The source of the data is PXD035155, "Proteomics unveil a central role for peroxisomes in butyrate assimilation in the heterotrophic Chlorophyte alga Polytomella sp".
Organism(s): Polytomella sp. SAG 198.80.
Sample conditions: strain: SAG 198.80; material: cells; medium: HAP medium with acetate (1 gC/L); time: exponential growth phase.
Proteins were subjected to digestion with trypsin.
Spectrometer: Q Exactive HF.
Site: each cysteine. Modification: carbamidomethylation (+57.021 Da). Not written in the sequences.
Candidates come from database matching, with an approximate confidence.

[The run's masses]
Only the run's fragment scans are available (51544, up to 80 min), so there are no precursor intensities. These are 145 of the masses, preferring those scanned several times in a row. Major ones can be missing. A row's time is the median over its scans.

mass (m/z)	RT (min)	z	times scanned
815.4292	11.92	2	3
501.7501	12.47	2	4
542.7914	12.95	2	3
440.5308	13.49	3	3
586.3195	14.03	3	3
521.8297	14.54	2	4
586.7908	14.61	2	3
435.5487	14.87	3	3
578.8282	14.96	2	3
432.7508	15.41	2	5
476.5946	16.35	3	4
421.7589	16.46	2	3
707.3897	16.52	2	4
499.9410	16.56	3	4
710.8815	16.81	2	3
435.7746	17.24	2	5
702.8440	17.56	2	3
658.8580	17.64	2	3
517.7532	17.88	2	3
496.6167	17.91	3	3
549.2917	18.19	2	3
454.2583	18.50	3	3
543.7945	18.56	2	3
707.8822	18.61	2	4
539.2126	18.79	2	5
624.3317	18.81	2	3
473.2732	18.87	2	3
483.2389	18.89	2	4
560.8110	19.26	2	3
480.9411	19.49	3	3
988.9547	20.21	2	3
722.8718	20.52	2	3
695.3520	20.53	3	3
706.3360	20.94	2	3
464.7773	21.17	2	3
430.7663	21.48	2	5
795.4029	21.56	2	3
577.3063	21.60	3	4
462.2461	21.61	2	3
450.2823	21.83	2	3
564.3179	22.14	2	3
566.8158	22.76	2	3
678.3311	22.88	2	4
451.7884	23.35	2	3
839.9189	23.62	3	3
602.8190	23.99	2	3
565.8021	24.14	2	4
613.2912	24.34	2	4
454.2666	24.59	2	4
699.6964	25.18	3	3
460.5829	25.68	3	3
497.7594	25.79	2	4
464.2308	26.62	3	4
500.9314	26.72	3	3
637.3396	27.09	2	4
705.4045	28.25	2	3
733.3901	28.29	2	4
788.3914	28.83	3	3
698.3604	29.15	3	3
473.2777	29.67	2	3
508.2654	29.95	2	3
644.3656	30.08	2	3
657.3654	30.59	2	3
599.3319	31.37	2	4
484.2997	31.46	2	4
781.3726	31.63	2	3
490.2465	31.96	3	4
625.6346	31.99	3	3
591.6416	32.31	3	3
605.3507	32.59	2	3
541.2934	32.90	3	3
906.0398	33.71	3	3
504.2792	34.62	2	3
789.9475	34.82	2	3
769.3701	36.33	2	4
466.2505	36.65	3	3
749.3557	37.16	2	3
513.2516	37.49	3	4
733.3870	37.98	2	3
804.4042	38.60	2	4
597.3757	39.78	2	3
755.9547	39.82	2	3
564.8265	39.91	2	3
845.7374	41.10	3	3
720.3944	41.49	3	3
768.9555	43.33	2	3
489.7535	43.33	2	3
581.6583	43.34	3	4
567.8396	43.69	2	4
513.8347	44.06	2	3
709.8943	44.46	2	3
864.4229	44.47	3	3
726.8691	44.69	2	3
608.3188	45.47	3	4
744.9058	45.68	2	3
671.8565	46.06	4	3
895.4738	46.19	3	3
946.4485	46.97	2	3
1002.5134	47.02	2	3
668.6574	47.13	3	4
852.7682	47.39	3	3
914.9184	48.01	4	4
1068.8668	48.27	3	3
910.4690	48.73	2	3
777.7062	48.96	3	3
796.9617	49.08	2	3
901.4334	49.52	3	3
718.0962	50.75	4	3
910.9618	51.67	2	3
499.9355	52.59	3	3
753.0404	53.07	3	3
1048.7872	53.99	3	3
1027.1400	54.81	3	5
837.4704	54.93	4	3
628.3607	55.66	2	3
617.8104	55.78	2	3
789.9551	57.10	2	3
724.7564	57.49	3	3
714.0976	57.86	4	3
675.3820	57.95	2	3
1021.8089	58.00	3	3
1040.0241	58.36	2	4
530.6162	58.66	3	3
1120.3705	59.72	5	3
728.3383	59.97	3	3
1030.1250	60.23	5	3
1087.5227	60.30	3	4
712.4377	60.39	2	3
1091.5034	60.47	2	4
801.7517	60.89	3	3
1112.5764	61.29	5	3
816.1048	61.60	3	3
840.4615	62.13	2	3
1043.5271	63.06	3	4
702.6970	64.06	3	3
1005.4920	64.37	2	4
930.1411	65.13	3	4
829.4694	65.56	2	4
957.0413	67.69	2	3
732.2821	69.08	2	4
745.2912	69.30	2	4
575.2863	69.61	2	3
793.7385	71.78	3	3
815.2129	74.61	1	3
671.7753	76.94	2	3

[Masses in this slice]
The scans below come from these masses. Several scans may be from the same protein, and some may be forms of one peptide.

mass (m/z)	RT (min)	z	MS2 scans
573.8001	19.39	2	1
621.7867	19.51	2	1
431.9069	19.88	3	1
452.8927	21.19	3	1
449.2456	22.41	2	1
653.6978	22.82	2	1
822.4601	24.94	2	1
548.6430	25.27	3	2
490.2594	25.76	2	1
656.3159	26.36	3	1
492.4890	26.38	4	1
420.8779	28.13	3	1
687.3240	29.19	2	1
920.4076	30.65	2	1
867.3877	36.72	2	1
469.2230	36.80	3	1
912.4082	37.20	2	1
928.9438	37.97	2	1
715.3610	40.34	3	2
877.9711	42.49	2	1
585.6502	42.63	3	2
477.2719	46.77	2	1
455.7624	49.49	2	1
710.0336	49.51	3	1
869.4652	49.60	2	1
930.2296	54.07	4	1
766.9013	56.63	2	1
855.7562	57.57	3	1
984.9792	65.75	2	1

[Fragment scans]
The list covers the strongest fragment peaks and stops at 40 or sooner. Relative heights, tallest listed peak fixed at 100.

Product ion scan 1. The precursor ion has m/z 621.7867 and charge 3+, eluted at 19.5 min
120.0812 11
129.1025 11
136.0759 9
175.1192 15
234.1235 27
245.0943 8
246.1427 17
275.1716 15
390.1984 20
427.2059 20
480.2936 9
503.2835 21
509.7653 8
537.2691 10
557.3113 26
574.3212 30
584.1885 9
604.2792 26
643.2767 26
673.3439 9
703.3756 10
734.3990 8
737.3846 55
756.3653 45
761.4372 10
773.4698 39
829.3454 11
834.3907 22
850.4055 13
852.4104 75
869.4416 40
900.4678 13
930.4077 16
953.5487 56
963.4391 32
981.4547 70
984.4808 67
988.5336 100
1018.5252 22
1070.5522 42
Fragment annotation: -
Proposed peptides: no confident match

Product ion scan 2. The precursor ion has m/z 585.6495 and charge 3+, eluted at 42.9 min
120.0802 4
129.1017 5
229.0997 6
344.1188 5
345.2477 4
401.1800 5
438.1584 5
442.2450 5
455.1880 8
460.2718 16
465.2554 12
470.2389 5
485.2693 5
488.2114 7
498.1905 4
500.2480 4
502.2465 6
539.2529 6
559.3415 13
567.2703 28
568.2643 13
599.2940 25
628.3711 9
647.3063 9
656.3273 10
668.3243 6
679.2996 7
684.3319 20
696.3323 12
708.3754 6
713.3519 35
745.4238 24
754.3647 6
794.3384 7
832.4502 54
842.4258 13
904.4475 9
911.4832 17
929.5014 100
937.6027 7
Fragment annotation:
345.2477 → y(3)
460.2718 → y(4)
559.3415 → y(5)
745.4238 → y(6)
832.4502 → y(7)
929.5014 → y(8)
465.2554 → y(8)++
344.1188 → b(3)
713.3519 → b(6)
129.1017 → y(1)-H2O
911.4832 → y(8)-H2O
455.1880 → b(4)-NH3
568.2643 → b(5)-NH3
696.3323 → b(6)-NH3
401.1800 → internal-WVD
470.2389 → internal-PSWV
485.2693 → internal-DKIQ
488.2114 → internal-SWVD
500.2480 → internal-WVDV
684.3319 → internal-PSWVDV
Proposed peptides:
1. NNDKIQLPSWVDVVK (prob. 99%)

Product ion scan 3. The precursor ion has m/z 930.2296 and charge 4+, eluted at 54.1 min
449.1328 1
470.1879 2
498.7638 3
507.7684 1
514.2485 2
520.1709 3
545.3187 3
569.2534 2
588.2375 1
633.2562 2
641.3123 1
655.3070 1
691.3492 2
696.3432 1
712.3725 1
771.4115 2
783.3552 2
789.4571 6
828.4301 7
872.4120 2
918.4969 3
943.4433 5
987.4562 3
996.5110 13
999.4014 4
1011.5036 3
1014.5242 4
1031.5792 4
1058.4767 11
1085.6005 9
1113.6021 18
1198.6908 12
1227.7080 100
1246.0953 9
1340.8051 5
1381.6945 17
Fragment annotation:
514.2485 → y(4)
712.3725 → y(6)
872.4120 → y(7)
943.4433 → y(8)
1058.4767 → y(9)
1381.6945 → y(12)
691.3492 → y(12)++
1011.5036 → y(18)++
1246.0953 → y(22)++
545.3187 → b(4)
771.4115 → b(6)
828.4301 → b(7)
1014.5242 → b(9)
507.7684 → b(9)++
1113.6021 → b(10)
996.5110 → b(9)-H2O
498.7638 → b(9)-H2O++
1085.6005 → a(10)
470.1879 → internal-PEEN
641.3123 → internal-PLSVDE
Proposed peptides:
1. RQFLPEGVSVIPEENPLSVDEPLIDACVVHMAR selected as M+1 (prob. 90%)

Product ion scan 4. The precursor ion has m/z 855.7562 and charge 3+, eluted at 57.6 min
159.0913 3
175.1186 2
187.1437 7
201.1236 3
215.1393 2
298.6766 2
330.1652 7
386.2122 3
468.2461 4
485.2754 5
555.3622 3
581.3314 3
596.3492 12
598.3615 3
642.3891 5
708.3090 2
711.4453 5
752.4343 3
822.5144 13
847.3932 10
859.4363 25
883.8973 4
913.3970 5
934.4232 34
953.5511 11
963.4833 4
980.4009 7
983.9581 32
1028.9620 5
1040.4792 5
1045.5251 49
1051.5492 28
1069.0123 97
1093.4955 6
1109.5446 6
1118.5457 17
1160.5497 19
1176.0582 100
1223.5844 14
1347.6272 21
Fragment annotation:
175.1186 → y(1)
555.3622 → y(5)
642.3891 → y(6)
859.4363 → y(8)
1045.5251 → y(9)
883.8973 → y(15)++
934.4232 → y(16)++
983.9581 → y(17)++
1069.0123 → y(19)++
1118.5457 → y(20)++
1176.0582 → y(21)++
215.1393 → b(2)
330.1652 → b(3)
1109.5446 → y(20)-H2O++
1223.5844 → y(22)-H2O++
468.2461 → b(5)-H2O
581.3314 → b(6)-H2O
187.1437 → a(2)
201.1236 → internal-VT
159.0913 → Imm-W
Proposed peptides:
1. TIDVGLVTAQQAWDWGCSGPILR plus a sodium ion in place of a proton (+21.982 Da), site not determined (prob. 90%)

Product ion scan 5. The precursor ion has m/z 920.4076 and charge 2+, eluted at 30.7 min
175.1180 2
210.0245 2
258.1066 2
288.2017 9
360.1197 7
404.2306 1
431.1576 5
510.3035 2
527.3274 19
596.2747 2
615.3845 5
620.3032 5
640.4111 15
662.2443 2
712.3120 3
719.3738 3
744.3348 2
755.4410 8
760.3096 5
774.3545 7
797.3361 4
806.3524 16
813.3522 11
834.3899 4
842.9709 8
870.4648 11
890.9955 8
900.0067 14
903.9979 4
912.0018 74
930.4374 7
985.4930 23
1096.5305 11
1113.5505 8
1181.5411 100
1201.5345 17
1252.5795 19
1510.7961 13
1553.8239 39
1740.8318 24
Fragment annotation:
404.2306 → y(3)
620.3032 → y(5)
719.3738 → y(6)
834.3899 → y(7)
1181.5411 → y(10)
1252.5795 → y(11)
806.3524 → y(14)++
774.3545 → y(14)-CH4SO++
797.3361 → y(14)-H2O++
360.1197 → internal-PDM[Oxidation]
431.1576 → internal-PDM[Oxidation]A
Proposed peptides:
1. EVPDM[Oxidation]APSYDVSEWAK (prob. 90%)

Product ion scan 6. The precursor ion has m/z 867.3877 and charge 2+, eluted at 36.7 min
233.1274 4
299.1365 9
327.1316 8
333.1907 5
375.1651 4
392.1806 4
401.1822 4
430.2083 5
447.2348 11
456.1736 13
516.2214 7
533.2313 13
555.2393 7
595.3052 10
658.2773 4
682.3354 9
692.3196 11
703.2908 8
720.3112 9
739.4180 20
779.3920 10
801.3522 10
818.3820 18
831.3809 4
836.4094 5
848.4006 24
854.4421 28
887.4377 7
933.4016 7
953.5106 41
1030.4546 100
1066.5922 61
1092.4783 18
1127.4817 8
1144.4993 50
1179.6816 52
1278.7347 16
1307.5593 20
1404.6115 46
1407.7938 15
Fragment annotation:
818.3820 → y(5)
933.4016 → y(6)
1030.4546 → y(7)
1144.4993 → y(8)
1307.5593 → y(9)
1404.6115 → y(10)
801.3522 → y(5)-NH3
375.1651 → internal-PYN
Proposed peptides:
1. ELSPYNPDW[Dioxidation]YYVR (prob. 85%)

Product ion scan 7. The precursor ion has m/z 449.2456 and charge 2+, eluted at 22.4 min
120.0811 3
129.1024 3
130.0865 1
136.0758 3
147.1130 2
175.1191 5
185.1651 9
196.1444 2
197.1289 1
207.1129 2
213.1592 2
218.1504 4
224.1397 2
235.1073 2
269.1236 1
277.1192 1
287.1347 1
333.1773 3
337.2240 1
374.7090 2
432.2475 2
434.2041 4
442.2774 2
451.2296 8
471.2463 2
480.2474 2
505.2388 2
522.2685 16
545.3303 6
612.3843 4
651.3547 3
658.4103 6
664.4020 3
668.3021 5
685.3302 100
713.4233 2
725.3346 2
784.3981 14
Fragment annotation:
175.1191 → y(1)
451.2296 → y(3)
522.2685 → y(4)
685.3302 → y(5)
784.3981 → y(6)
213.1592 → b(2)
287.1347 → y(2)-NH3
434.2041 → y(3)-NH3
505.2388 → y(4)-NH3
668.3021 → y(5)-NH3
185.1651 → a(2)
207.1129 → internal-YA-CO
235.1073 → internal-YA
277.1192 → internal-FE
120.0811 → Imm-F
136.0758 → Imm-Y
Proposed peptides:
1. LVYAFER (prob. 99%)

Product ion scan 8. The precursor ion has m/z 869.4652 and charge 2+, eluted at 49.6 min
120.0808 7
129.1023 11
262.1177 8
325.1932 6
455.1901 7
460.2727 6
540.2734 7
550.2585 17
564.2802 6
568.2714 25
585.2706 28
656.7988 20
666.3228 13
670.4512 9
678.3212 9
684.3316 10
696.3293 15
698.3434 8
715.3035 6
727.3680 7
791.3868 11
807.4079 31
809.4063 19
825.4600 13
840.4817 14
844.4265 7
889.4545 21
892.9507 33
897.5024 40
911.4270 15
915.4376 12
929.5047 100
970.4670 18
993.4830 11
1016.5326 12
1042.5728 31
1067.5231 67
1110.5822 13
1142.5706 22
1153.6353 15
Fragment annotation:
460.2727 → y(4)
929.5047 → y(8)
1042.5728 → y(9)
455.1901 → b(4)
568.2714 → b(5)
696.3293 → b(6)
809.4063 → b(7)
993.4830 → b(9)
129.1023 → y(1)-H2O
1153.6353 → y(10)-NH3
550.2585 → b(5)-H2O
678.3212 → b(6)-H2O
791.3868 → b(7)-H2O
889.4545 → b(8)-NH3
540.2734 → a(5)
684.3316 → internal-PSWVDV
Proposed peptides:
1. N[Ammonia-loss]NDKIQLPSWVDVVK (prob. 20%)
2. NN[Ammonia-loss]DKIQLPSWVDVVK (prob. 20%)
These differ only in where the modification sits.

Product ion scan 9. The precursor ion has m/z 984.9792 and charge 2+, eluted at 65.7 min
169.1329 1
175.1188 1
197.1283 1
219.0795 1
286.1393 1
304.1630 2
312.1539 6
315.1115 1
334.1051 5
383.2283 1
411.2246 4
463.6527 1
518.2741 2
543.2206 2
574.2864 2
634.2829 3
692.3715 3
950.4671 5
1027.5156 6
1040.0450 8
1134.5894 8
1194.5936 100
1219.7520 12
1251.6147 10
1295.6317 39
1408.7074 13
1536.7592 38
Fragment annotation:
175.1188 → y(1)
304.1630 → y(2)
950.4671 → y(7)
1194.5936 → y(9)
1295.6317 → y(10)
1408.7074 → y(11)
219.0795 → b(2)
334.1051 → b(3)
1536.7592 → b(14)
634.2829 → y(5)-NH3
543.2206 → b(6)-H2O
383.2283 → internal-ALTP
518.2741 → internal-FLWA
Proposed peptides:
1. SMDVGALTPFLWAFEER (prob. 99%)

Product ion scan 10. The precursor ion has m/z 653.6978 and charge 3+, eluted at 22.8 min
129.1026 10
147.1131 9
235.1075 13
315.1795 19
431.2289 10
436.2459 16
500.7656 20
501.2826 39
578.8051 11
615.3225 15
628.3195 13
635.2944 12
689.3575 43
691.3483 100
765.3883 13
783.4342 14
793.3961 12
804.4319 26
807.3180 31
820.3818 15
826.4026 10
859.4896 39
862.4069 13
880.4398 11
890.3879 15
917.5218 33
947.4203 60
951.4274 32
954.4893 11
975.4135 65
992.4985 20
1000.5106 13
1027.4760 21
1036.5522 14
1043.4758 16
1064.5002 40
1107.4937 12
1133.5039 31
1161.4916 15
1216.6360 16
Fragment annotation:
147.1131 → y(1)
859.4896 → y(8)
1216.6360 → y(11)
315.1795 → b(5)++
436.2459 → b(7)++
1000.5106 → b(8)
500.7656 → b(8)++
578.8051 → b(10)++
129.1026 → y(1)-H2O
Proposed peptides:
1. HILHQLEEVGLVEKADK selected as M+1 (prob. 90%)

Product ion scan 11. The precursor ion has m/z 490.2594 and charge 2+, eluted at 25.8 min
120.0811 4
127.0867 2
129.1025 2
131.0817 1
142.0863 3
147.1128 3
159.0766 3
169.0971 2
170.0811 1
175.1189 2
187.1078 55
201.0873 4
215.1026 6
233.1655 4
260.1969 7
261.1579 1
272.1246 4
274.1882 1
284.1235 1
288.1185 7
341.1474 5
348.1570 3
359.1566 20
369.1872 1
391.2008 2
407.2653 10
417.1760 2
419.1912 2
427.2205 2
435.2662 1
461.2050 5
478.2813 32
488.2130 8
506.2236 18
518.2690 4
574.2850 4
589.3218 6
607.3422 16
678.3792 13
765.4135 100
Fragment annotation:
147.1128 → y(1)
260.1969 → y(2)
407.2653 → y(3)
607.3422 → y(5)
678.3792 → y(6)
765.4135 → y(7)
215.1026 → b(2)
129.1025 → y(1)-H2O
284.1235 → b(3)-H2O
187.1078 → a(2)
131.0817 → internal-SA-CO
159.0766 → internal-SA
201.0873 → internal-AE
233.1655 → internal-FI-CO
261.1579 → internal-FI
272.1246 → internal-AEA
288.1185 → internal-SAE
348.1570 → internal-EAF
359.1566 → internal-SAEA
419.1912 → internal-AEAF
120.0811 → Imm-F
Proposed peptides:
1. DVSAEAFIK (prob. 99%)

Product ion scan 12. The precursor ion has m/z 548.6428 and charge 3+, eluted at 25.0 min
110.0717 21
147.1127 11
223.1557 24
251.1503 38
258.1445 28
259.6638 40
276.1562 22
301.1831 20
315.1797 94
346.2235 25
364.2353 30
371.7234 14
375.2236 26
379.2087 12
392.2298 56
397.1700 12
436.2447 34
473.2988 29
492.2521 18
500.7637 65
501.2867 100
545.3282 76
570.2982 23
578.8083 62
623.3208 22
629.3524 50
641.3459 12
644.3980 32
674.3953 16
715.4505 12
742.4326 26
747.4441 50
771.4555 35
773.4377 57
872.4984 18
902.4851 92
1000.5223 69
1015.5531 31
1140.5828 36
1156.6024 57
Fragment annotation:
147.1127 → y(1)
276.1562 → y(2)
375.2236 → y(3)
545.3282 → y(5)
644.3980 → y(6)
773.4377 → y(7)
902.4851 → y(8)
1015.5531 → y(9)
251.1503 → b(2)
364.2353 → b(3)
501.2867 → b(4)
629.3524 → b(5)
315.1797 → b(5)++
742.4326 → b(6)
371.7234 → b(6)++
436.2447 → b(7)++
1000.5223 → b(8)
500.7637 → b(8)++
1156.6024 → b(10)
578.8083 → b(10)++
258.1445 → y(2)-H2O
346.2235 → b(3)-H2O
492.2521 → b(8)-NH3++
570.2982 → b(10)-NH3++
223.1557 → a(2)
473.2988 → a(4)
379.2087 → internal-LHQ
110.0717 → Imm-H
Proposed peptides:
1. HILHQLEEVGLVEK (prob. 99%)

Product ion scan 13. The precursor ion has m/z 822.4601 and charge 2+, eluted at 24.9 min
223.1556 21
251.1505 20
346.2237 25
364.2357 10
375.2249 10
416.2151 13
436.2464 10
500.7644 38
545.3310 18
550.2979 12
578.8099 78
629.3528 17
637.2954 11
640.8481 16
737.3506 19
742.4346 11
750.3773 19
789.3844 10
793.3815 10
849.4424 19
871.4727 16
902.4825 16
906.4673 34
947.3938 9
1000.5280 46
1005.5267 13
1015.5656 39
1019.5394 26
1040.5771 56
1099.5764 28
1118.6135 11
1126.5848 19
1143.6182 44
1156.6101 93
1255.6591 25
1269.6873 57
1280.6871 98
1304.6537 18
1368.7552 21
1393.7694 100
The same neutral mass as scan 12, in a different charge state and at about the same time. The peaks in common include scan 12's b(8), b(8)++, b(10), b(10)++, y(3), y(5), y(8) and y(9).
Fragment annotation:
375.2249 → y(3)
545.3310 → y(5)
902.4825 → y(8)
1015.5656 → y(9)
1143.6182 → y(10)
1280.6871 → y(11)
640.8481 → y(11)++
1393.7694 → y(12)
251.1505 → b(2)
364.2357 → b(3)
629.3528 → b(5)
742.4346 → b(6)
871.4727 → b(7)
436.2464 → b(7)++
1000.5280 → b(8)
500.7644 → b(8)++
1099.5764 → b(9)
550.2979 → b(9)++
1156.6101 → b(10)
578.8099 → b(10)++
1269.6873 → b(11)
1368.7552 → b(12)
1126.5848 → y(10)-NH3
346.2237 → b(3)-H2O
223.1556 → a(2)
Proposed peptides:
1. HILHQLEEVGLVEK (prob. 99%)

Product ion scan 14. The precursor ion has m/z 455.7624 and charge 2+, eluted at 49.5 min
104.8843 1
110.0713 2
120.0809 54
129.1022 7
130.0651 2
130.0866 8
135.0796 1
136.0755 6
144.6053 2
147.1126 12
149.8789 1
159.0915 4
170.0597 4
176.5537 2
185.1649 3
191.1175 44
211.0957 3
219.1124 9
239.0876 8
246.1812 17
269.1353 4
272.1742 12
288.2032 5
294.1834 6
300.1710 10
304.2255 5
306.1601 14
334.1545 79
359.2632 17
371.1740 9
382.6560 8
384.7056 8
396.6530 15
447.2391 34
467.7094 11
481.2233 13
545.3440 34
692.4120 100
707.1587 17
Fragment annotation:
147.1126 → y(1)
246.1812 → y(2)
359.2632 → y(3)
545.3440 → y(4)
692.4120 → y(5)
219.1124 → b(2)
129.1022 → y(1)-H2O
130.0866 → y(1)-NH3
191.1175 → a(2)
272.1742 → internal-WL-CO
300.1710 → internal-WL
306.1601 → internal-FW-CO
334.1545 → internal-FW
447.2391 → internal-FWL
481.2233 → internal-FFW
120.0809 → Imm-F
159.0915 → Imm-W
Proposed peptides:
1. AFFWLVK (prob. 99%)

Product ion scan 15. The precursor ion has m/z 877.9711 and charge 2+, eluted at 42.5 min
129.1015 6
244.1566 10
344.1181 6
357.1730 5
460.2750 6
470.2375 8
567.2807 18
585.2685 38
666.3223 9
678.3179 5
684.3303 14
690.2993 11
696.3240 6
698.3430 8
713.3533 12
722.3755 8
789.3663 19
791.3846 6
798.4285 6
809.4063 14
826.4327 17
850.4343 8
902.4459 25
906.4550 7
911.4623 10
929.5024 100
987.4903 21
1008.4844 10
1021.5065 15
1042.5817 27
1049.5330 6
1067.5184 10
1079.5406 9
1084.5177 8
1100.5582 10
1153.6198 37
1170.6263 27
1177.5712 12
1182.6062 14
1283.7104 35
The same neutral mass as scan 2, in a different charge state and at about the same time. The peaks in common include that scan's b(3), b(6), y(4) and y(8).
Fragment annotation:
460.2750 → y(4)
929.5024 → y(8)
1042.5817 → y(9)
1170.6263 → y(10)
1283.7104 → y(11)
344.1181 → b(3)
713.3533 → b(6)
826.4327 → b(7)
129.1015 → y(1)-H2O
1153.6198 → y(10)-NH3
567.2807 → b(5)-H2O
696.3240 → b(6)-NH3
809.4063 → b(7)-NH3
906.4550 → b(8)-NH3
470.2375 → internal-PSWV
684.3303 → internal-PSWVDV
Proposed peptides:
1. NNDKIQLPSWVDVVK (prob. 90%)

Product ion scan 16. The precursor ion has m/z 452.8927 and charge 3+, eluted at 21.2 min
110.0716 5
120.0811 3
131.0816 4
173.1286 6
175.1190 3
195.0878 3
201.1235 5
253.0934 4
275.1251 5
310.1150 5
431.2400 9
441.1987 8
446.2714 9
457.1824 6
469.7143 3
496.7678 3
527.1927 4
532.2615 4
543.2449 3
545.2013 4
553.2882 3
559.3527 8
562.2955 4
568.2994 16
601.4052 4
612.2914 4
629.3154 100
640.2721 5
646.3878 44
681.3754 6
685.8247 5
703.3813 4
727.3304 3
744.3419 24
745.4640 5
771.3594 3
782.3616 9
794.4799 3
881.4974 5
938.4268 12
Fragment annotation:
431.2400 → y(3)
568.2994 → y(4)
681.3754 → y(5)
794.4799 → y(6)
881.4974 → y(7)
532.2615 → b(9)++
496.7678 → y(8)-H2O++
562.2955 → y(9)-H2O++
545.2013 → b(5)-H2O
771.3594 → b(7)-H2O
110.0716 → Imm-H
120.0811 → Imm-F
Proposed peptides:
1. QSMESLIHHFK (prob. 99%)

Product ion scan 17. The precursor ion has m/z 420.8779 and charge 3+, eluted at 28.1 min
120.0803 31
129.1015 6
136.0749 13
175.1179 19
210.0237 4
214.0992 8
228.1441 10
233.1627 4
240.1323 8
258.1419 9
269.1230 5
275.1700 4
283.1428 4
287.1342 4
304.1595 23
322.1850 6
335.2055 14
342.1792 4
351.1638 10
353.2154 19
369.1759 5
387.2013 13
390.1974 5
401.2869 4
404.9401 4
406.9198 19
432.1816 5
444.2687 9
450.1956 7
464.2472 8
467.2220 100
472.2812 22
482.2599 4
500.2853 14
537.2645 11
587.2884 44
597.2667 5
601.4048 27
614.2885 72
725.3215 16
Fragment annotation:
175.1179 → y(1)
304.1595 → y(2)
467.2220 → y(3)
614.2885 → y(4)
258.1419 → b(2)
287.1342 → y(2)-NH3
450.1956 → y(3)-NH3
597.2667 → y(4)-NH3
725.3215 → y(5)-H2O
240.1323 → b(2)-H2O
353.2154 → b(3)-H2O
500.2853 → b(4)-H2O
390.1974 → internal-LFE
537.2645 → internal-LFEF
120.0803 → Imm-F
136.0749 → Imm-Y
Proposed peptides:
1. EKLFEFYER (prob. 95%)

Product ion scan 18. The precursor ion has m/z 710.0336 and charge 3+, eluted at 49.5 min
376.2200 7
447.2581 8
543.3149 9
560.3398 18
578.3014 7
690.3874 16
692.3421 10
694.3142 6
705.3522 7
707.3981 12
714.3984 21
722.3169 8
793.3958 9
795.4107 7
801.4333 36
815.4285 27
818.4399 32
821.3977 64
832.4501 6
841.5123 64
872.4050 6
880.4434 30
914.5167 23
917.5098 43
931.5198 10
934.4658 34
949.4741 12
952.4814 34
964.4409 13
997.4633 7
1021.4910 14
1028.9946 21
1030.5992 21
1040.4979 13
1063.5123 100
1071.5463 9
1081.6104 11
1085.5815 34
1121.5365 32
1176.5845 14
Fragment annotation:
376.2200 → y(4)
447.2581 → y(5)
560.3398 → y(6)
707.3981 → y(7)
952.4814 → y(9)
578.3014 → b(6)
692.3421 → b(7)
821.3977 → b(8)
934.4658 → b(9)
1063.5123 → b(10)
1176.5845 → b(11)
543.3149 → y(6)-NH3
690.3874 → y(7)-NH3
793.3958 → a(8)
Proposed peptides:
1. VAAQHANELELMNFLAAASK (prob. 99%)

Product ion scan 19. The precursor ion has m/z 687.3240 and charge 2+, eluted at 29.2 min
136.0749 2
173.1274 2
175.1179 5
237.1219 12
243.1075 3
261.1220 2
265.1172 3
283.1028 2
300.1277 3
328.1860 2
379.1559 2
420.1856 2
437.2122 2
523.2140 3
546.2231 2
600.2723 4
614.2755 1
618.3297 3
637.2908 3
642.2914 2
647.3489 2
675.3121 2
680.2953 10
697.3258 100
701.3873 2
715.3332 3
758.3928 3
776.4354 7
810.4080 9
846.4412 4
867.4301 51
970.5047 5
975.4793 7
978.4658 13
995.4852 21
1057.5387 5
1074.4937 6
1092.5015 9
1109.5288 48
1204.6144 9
Fragment annotation:
175.1179 → y(1)
437.2122 → y(3)
600.2723 → y(4)
697.3258 → y(5)
810.4080 → y(6)
867.4301 → y(7)
995.4852 → y(8)
1109.5288 → y(9)
265.1172 → b(2)
379.1559 → b(3)
420.1856 → y(3)-NH3
680.2953 → y(5)-NH3
978.4658 → y(8)-NH3
1092.5015 → y(9)-NH3
546.2231 → b(5)-H2O
237.1219 → a(2)
243.1075 → internal-NQ
261.1220 → internal-PY
300.1277 → internal-NQG
523.2140 → internal-PYFD
136.0749 → Imm-Y
Proposed peptides:
1. TYNQGIPYFDR (prob. 99%)

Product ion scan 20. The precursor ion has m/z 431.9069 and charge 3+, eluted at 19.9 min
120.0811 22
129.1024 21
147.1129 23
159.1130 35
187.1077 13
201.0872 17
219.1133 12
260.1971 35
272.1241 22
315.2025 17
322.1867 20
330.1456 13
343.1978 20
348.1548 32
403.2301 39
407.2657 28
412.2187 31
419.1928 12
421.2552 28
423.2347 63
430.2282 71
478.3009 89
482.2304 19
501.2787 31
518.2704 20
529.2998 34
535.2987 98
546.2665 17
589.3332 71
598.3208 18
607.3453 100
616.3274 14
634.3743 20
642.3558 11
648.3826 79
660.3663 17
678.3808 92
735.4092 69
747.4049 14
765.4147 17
Compared with scan 11, this peptide measures about 314.19 Da heavier. Recurring here: scan 11's y(1), y(2), y(3), y(5), y(6) and y(7). Shifted by that mass: scan 11's b(2) to 529.2998 (b(5) here).
Fragment annotation:
147.1129 → y(1)
260.1971 → y(2)
407.2657 → y(3)
478.3009 → y(4)
607.3453 → y(5)
678.3808 → y(6)
765.4147 → y(7)
187.1077 → b(2)
315.2025 → b(3)
430.2282 → b(4)
529.2998 → b(5)
616.3274 → b(6)
129.1024 → y(1)-H2O
589.3332 → y(5)-H2O
660.3663 → y(6)-H2O
747.4049 → y(7)-H2O
412.2187 → b(4)-H2O
598.3208 → b(6)-H2O
159.1130 → a(2)
201.0872 → internal-AE
219.1133 → internal-AF
272.1241 → internal-AEA
330.1456 → internal-EAF-H2O
343.1978 → internal-VKD
348.1548 → internal-EAF
419.1928 → internal-AEAF
120.0811 → Imm-F
Proposed peptides:
1. SVKDVSAEAFIK (prob. 99%)

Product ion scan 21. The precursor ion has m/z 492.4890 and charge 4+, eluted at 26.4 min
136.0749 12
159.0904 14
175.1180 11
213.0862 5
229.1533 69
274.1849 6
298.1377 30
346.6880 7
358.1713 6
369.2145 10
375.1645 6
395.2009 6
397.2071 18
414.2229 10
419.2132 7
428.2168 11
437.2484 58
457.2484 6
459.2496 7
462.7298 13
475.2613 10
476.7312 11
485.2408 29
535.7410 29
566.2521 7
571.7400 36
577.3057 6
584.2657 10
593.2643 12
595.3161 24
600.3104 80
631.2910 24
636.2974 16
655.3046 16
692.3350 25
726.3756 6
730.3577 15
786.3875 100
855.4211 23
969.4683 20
Fragment annotation:
175.1180 → y(1)
274.1849 → y(2)
437.2484 → y(3)
600.3104 → y(4)
786.3875 → y(5)
395.2009 → b(3)
595.3161 → b(5)
346.6880 → b(6)++
428.2168 → b(7)++
969.4683 → b(8)
485.2408 → b(8)++
577.3057 → b(5)-H2O
419.2132 → b(7)-H2O++
476.7312 → b(8)-NH3++
213.0862 → internal-PD
375.1645 → internal-PYN
136.0749 → Imm-Y
159.0904 → Imm-W
Proposed peptides:
1. HKELSPYNPDWYYVR (prob. 99%)

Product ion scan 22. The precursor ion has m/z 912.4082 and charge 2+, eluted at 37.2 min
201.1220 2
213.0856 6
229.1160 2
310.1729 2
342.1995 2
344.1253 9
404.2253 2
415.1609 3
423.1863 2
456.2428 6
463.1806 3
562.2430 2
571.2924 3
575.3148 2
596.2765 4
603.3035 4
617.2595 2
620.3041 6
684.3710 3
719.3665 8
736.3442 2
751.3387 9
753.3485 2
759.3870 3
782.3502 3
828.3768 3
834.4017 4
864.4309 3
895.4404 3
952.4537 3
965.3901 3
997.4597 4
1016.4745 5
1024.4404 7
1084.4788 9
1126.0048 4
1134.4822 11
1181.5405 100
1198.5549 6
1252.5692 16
Against scan 5, this peptide measures about 16.00 Da lighter. The peaks in common include scan 5's y(3), y(5), y(6), y(7), y(10) and y(11).
Fragment annotation:
404.2253 → y(3)
620.3041 → y(5)
719.3665 → y(6)
834.4017 → y(7)
997.4597 → y(8)
1084.4788 → y(9)
1181.5405 → y(10)
1252.5692 → y(11)
229.1160 → b(2)
423.1863 → b(4)-H2O
201.1220 → a(2)
213.0856 → internal-PD
344.1253 → internal-PDM
415.1609 → internal-PDMA
463.1806 → internal-PSYD
562.2430 → internal-PSYDV
Proposed peptides:
1. EVPDMAPSYDVSEWAK (prob. 99%)

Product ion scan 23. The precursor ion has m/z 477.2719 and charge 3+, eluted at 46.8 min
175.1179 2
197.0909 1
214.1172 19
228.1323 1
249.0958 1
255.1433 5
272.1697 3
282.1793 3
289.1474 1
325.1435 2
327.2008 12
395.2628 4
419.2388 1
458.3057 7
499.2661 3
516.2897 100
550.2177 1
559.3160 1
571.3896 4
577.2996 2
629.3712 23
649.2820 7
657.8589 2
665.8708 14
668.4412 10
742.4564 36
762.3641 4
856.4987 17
Fragment annotation:
175.1179 → y(1)
458.3057 → y(4)
571.3896 → y(5)
668.4412 → y(6)
559.3160 → y(10)++
665.8708 → y(13)++
214.1172 → b(3)
649.2820 → b(7)
762.3641 → b(8)
228.1323 → internal-GVA
Proposed peptides:
1. VGGVAQDLPIGLLR + a sodium ion in place of a proton (+21.982 Da) (site open) (prob. 90%)

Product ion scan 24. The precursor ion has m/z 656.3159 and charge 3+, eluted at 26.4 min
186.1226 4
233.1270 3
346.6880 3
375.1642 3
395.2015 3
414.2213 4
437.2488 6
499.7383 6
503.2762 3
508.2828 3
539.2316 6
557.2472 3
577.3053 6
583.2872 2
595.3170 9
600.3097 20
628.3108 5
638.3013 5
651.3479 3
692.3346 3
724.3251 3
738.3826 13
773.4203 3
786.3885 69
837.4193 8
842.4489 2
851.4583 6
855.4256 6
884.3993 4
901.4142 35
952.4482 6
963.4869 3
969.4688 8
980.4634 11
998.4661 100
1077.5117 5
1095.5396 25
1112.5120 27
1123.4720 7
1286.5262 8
The same neutral mass as scan 21, at another charge and at about the same time. The peaks in common include scan 21's b(3), b(5), b(6)++, b(8), y(3), y(4) and y(5).
Fragment annotation:
437.2488 → y(3)
600.3097 → y(4)
786.3885 → y(5)
901.4142 → y(6)
998.4661 → y(7)
499.7383 → y(7)++
1112.5120 → y(8)
395.2015 → b(3)
508.2828 → b(4)
595.3170 → b(5)
346.6880 → b(6)++
855.4256 → b(7)
969.4688 → b(8)
583.2872 → y(4)-NH3
980.4634 → y(7)-H2O
577.3053 → b(5)-H2O
837.4193 → b(7)-H2O
952.4482 → b(8)-NH3
375.1642 → internal-PYN
Proposed peptides:
1. HKELSPYNPDWYYVR (prob. 99%)

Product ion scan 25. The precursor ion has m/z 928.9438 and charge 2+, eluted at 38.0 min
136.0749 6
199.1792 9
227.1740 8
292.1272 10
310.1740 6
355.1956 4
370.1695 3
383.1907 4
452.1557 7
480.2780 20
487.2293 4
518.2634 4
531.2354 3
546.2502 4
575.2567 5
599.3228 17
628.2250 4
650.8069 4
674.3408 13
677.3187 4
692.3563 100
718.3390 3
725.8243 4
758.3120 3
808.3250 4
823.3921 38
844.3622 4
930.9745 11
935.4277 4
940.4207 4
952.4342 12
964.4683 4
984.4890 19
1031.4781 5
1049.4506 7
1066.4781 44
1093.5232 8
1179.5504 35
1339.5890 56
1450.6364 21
Fragment annotation:
310.1740 → y(2)
480.2780 → y(4)
692.3563 → y(6)
823.3921 → y(7)
952.4342 → y(8)
1066.4781 → y(9)
1179.5504 → y(10)
1339.5890 → y(11)
227.1740 → b(2)
674.3408 → y(6)-H2O
1049.4506 → y(9)-NH3
1450.6364 → y(12)-NH3
199.1792 → a(2)
292.1272 → internal-YQ
383.1907 → internal-PDGL
452.1557 → internal-YQC
546.2502 → internal-PDGLY
136.0749 → Imm-Y
Proposed peptides:
1. IIYQCLNEMPDGLYK (prob. 99%)

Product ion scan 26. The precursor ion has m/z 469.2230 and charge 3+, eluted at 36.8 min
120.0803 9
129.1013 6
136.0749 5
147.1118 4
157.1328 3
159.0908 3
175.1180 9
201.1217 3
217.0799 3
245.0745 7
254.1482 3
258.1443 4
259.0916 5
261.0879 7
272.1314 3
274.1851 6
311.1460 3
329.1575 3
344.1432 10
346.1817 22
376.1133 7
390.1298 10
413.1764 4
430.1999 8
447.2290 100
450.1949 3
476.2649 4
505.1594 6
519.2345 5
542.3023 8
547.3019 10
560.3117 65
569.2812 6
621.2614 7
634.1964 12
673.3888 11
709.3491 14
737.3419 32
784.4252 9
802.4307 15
Fragment annotation:
175.1180 → y(1)
346.1817 → y(3)
447.2290 → y(4)
560.3117 → y(5)
673.3888 → y(6)
802.4307 → y(7)
344.1432 → b(3)
272.1314 → y(2)-NH3
329.1575 → y(3)-NH3
430.1999 → y(4)-NH3
542.3023 → y(5)-H2O
784.4252 → y(7)-H2O
217.0799 → internal-DE-CO
245.0745 → internal-DE
259.0916 → internal-EE
261.0879 → internal-EM
376.1133 → internal-DEM
390.1298 → internal-EME
505.1594 → internal-DEME
Proposed peptides:
1. VDEMEELLTGNR (prob. 99%)

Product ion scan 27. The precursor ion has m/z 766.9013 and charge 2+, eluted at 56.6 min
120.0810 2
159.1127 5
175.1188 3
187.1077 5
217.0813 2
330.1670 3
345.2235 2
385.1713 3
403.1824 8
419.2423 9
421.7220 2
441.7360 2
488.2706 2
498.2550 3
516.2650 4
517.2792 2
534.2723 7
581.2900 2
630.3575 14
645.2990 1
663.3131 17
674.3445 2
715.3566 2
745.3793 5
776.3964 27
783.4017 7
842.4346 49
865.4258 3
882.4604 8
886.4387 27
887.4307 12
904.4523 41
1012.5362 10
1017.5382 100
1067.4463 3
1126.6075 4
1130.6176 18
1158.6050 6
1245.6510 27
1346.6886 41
Fragment annotation:
175.1188 → y(1)
419.2423 → y(3)
534.2723 → y(4)
663.3131 → y(5)
776.3964 → y(6)
904.4523 → y(7)
1017.5382 → y(8)
1130.6176 → y(9)
1245.6510 → y(10)
1346.6886 → y(11)
187.1077 → b(2)
403.1824 → b(4)
516.2650 → b(5)
645.2990 → y(5)-H2O
886.4387 → y(7)-H2O
887.4307 → y(7)-NH3
385.1713 → b(4)-H2O
498.2550 → b(5)-H2O
159.1127 → a(2)
488.2706 → a(5)
217.0813 → internal-TD
330.1670 → internal-TDI
Proposed peptides:
1. SVTDILQIEDMLR (prob. 99%)

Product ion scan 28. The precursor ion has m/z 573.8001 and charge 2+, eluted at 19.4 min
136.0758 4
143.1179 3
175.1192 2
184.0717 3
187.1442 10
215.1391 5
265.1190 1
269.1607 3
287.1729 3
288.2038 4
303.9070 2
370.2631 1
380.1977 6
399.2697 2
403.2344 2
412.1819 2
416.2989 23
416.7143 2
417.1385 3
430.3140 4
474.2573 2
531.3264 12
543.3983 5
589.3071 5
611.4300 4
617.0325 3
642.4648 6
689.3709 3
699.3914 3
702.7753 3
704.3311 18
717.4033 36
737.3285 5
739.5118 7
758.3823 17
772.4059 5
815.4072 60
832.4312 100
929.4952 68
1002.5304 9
Fragment annotation:
416.2989 → y(3)
531.3264 → y(4)
717.4033 → y(5)
832.4312 → y(6)
416.7143 → y(6)++
1002.5304 → y(8)
399.2697 → y(3)-NH3
699.3914 → y(5)-H2O
815.4072 → y(6)-NH3
184.0717 → b(3)-H2O
412.1819 → b(5)-H2O
417.1385 → internal-DWD
Proposed peptides:
1. GSGIDWDLRK (prob. 99%)

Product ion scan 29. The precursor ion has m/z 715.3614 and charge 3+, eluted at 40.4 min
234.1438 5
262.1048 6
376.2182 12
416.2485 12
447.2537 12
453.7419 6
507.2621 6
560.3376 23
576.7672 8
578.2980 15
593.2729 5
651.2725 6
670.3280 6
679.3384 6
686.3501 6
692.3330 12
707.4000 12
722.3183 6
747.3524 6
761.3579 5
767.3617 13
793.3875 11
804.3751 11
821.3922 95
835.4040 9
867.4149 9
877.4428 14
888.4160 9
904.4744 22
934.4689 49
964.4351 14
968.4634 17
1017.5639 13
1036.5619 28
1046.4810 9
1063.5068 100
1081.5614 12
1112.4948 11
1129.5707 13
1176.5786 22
Compared with scan 18, this peptide measures about 15.98 Da heavier. Recurring here: scan 18's b(8), b(9), b(10), b(11), y(4), y(5), y(6) and y(7). Shifted by that mass: scan 18's y(9) to 968.4634.
Fragment annotation:
234.1438 → y(2)
376.2182 → y(4)
447.2537 → y(5)
560.3376 → y(6)
707.4000 → y(7)
968.4634 → y(9)
1081.5614 → y(10)
507.2621 → b(5)
578.2980 → b(6)
692.3330 → b(7)
821.3922 → b(8)
934.4689 → b(9)
1063.5068 → b(10)
1176.5786 → b(11)
1017.5639 → y(10)-CH4SO
1046.4810 → b(10)-NH3
793.3875 → a(8)
Proposed peptides:
1. VAAQHANELELM[Oxidation]NFLAAASK (prob. 99%)

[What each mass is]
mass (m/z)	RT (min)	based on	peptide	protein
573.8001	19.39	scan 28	GSGIDWDLRK	NADH dehydrogenase subunit 7 (A0A7S0VKR5)
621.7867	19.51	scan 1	no label	-
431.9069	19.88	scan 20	SVKDVSAEAFIK	Small ribosomal subunit protein eS19 (A0A7S0UYS0)
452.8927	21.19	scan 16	QSMESLIHHFK	NADH dehydrogenase subunit 7 (A0A7S0VKR5)
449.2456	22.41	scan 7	LVYAFER	Uncharacterized protein (A0A7S0UNZ0)
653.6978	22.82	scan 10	HILHQLEEVGLVEKADK selected as M+1	Small ribosomal subunit protein eS19 (A0A7S0UYS0)
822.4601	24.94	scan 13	HILHQLEEVGLVEK	Small ribosomal subunit protein eS19 (A0A7S0UYS0)
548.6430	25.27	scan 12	HILHQLEEVGLVEK	Small ribosomal subunit protein eS19 (A0A7S0UYS0)
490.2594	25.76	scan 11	DVSAEAFIK	Small ribosomal subunit protein eS19 (A0A7S0UYS0)
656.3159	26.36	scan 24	HKELSPYNPDWYYVR	Small ribosomal subunit protein eS19 (A0A7S0UYS0)
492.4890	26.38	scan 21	HKELSPYNPDWYYVR	Small ribosomal subunit protein eS19 (A0A7S0UYS0)
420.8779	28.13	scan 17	EKLFEFYER	NADH dehydrogenase subunit 7 (A0A7S0VKR5)
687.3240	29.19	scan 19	TYNQGIPYFDR	NADH dehydrogenase subunit 7 (A0A7S0VKR5)
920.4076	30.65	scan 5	EVPDM[Oxidation]APSYDVSEWAK	Uncharacterized protein (A0A7S0UNZ0)
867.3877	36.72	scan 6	ELSPYNPDW[Dioxidation]YYVR	Small ribosomal subunit protein eS19 (A0A7S0UYS0)
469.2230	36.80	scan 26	VDEMEELLTGNR	NADH dehydrogenase subunit 7 (A0A7S0VKR5)
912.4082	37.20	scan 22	EVPDMAPSYDVSEWAK	Uncharacterized protein (A0A7S0UNZ0)
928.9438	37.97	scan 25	IIYQCLNEMPDGLYK	NADH dehydrogenase subunit 7 (A0A7S0VKR5)
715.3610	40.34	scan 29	VAAQHANELELM[Oxidation]NFLAAASK	Uncharacterized protein (A0A7S0UNZ0)
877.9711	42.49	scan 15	NNDKIQLPSWVDVVK	Small ribosomal subunit protein eS19 (A0A7S0UYS0)
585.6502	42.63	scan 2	NNDKIQLPSWVDVVK	Small ribosomal subunit protein eS19 (A0A7S0UYS0)
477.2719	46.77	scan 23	VGGVAQDLPIGLLR + a sodium ion in place of a proton (+21.982 Da) (site open)	NADH dehydrogenase subunit 7 (A0A7S0VKR5)
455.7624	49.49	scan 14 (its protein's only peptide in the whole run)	AFFWLVK	Phosphatidate cytidylyltransferase (A0A7S0VIE3) (rests on one peptide)
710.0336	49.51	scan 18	VAAQHANELELMNFLAAASK	Uncharacterized protein (A0A7S0UNZ0)
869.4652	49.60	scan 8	N[Ammonia-loss]NDKIQLPSWVDVVK (only a guess)	Small ribosomal subunit protein eS19 (A0A7S0UYS0), if the peptide is right
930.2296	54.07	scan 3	RQFLPEGVSVIPEENPLSVDEPLIDACVVHMAR selected as M+1	Uncharacterized protein (A0A7S0UNZ0)
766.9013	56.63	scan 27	SVTDILQIEDMLR	Uncharacterized protein (A0A7S0UNZ0)
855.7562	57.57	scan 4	TIDVGLVTAQQAWDWGCSGPILR + a sodium ion in place of a proton (+21.982 Da) (site open)	NADH dehydrogenase subunit 7 (A0A7S0VKR5)
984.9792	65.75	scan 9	SMDVGALTPFLWAFEER	NADH dehydrogenase subunit 7 (A0A7S0VKR5)

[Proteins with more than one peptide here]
- Scans 2, 6, 10, 11, 12, 13, 15, 20, 21 and 24: 7 peptides of Small ribosomal subunit protein eS19 (PPAR00522_LOCUS6168, A0A7S0UYS0, Polytomella parva). These scans cover residues 8-19, 27-41, 45-59 and 106-122 of its 142 residues. Scan 8 may belong here too.
- Scans 3, 5, 7, 18, 22, 27 and 29: 5 peptides of Uncharacterized protein (PPAR00522_LOCUS418, A0A7S0UNZ0, Polytomella parva). These scans cover residues 92-104, 323-375, 382-397 and 510-516 of its 578 residues.
- Scans 4, 9, 16, 17, 19, 23, 25, 26 and 28: 9 peptides of NADH dehydrogenase subunit 7 (PPAR00522_LOCUS17331, A0A7S0VKR5, Polytomella parva). These scans cover residues 125-135, 188-213, 226-239, 252-263, 269-301, 340-354 and 370-380 of its 460 residues.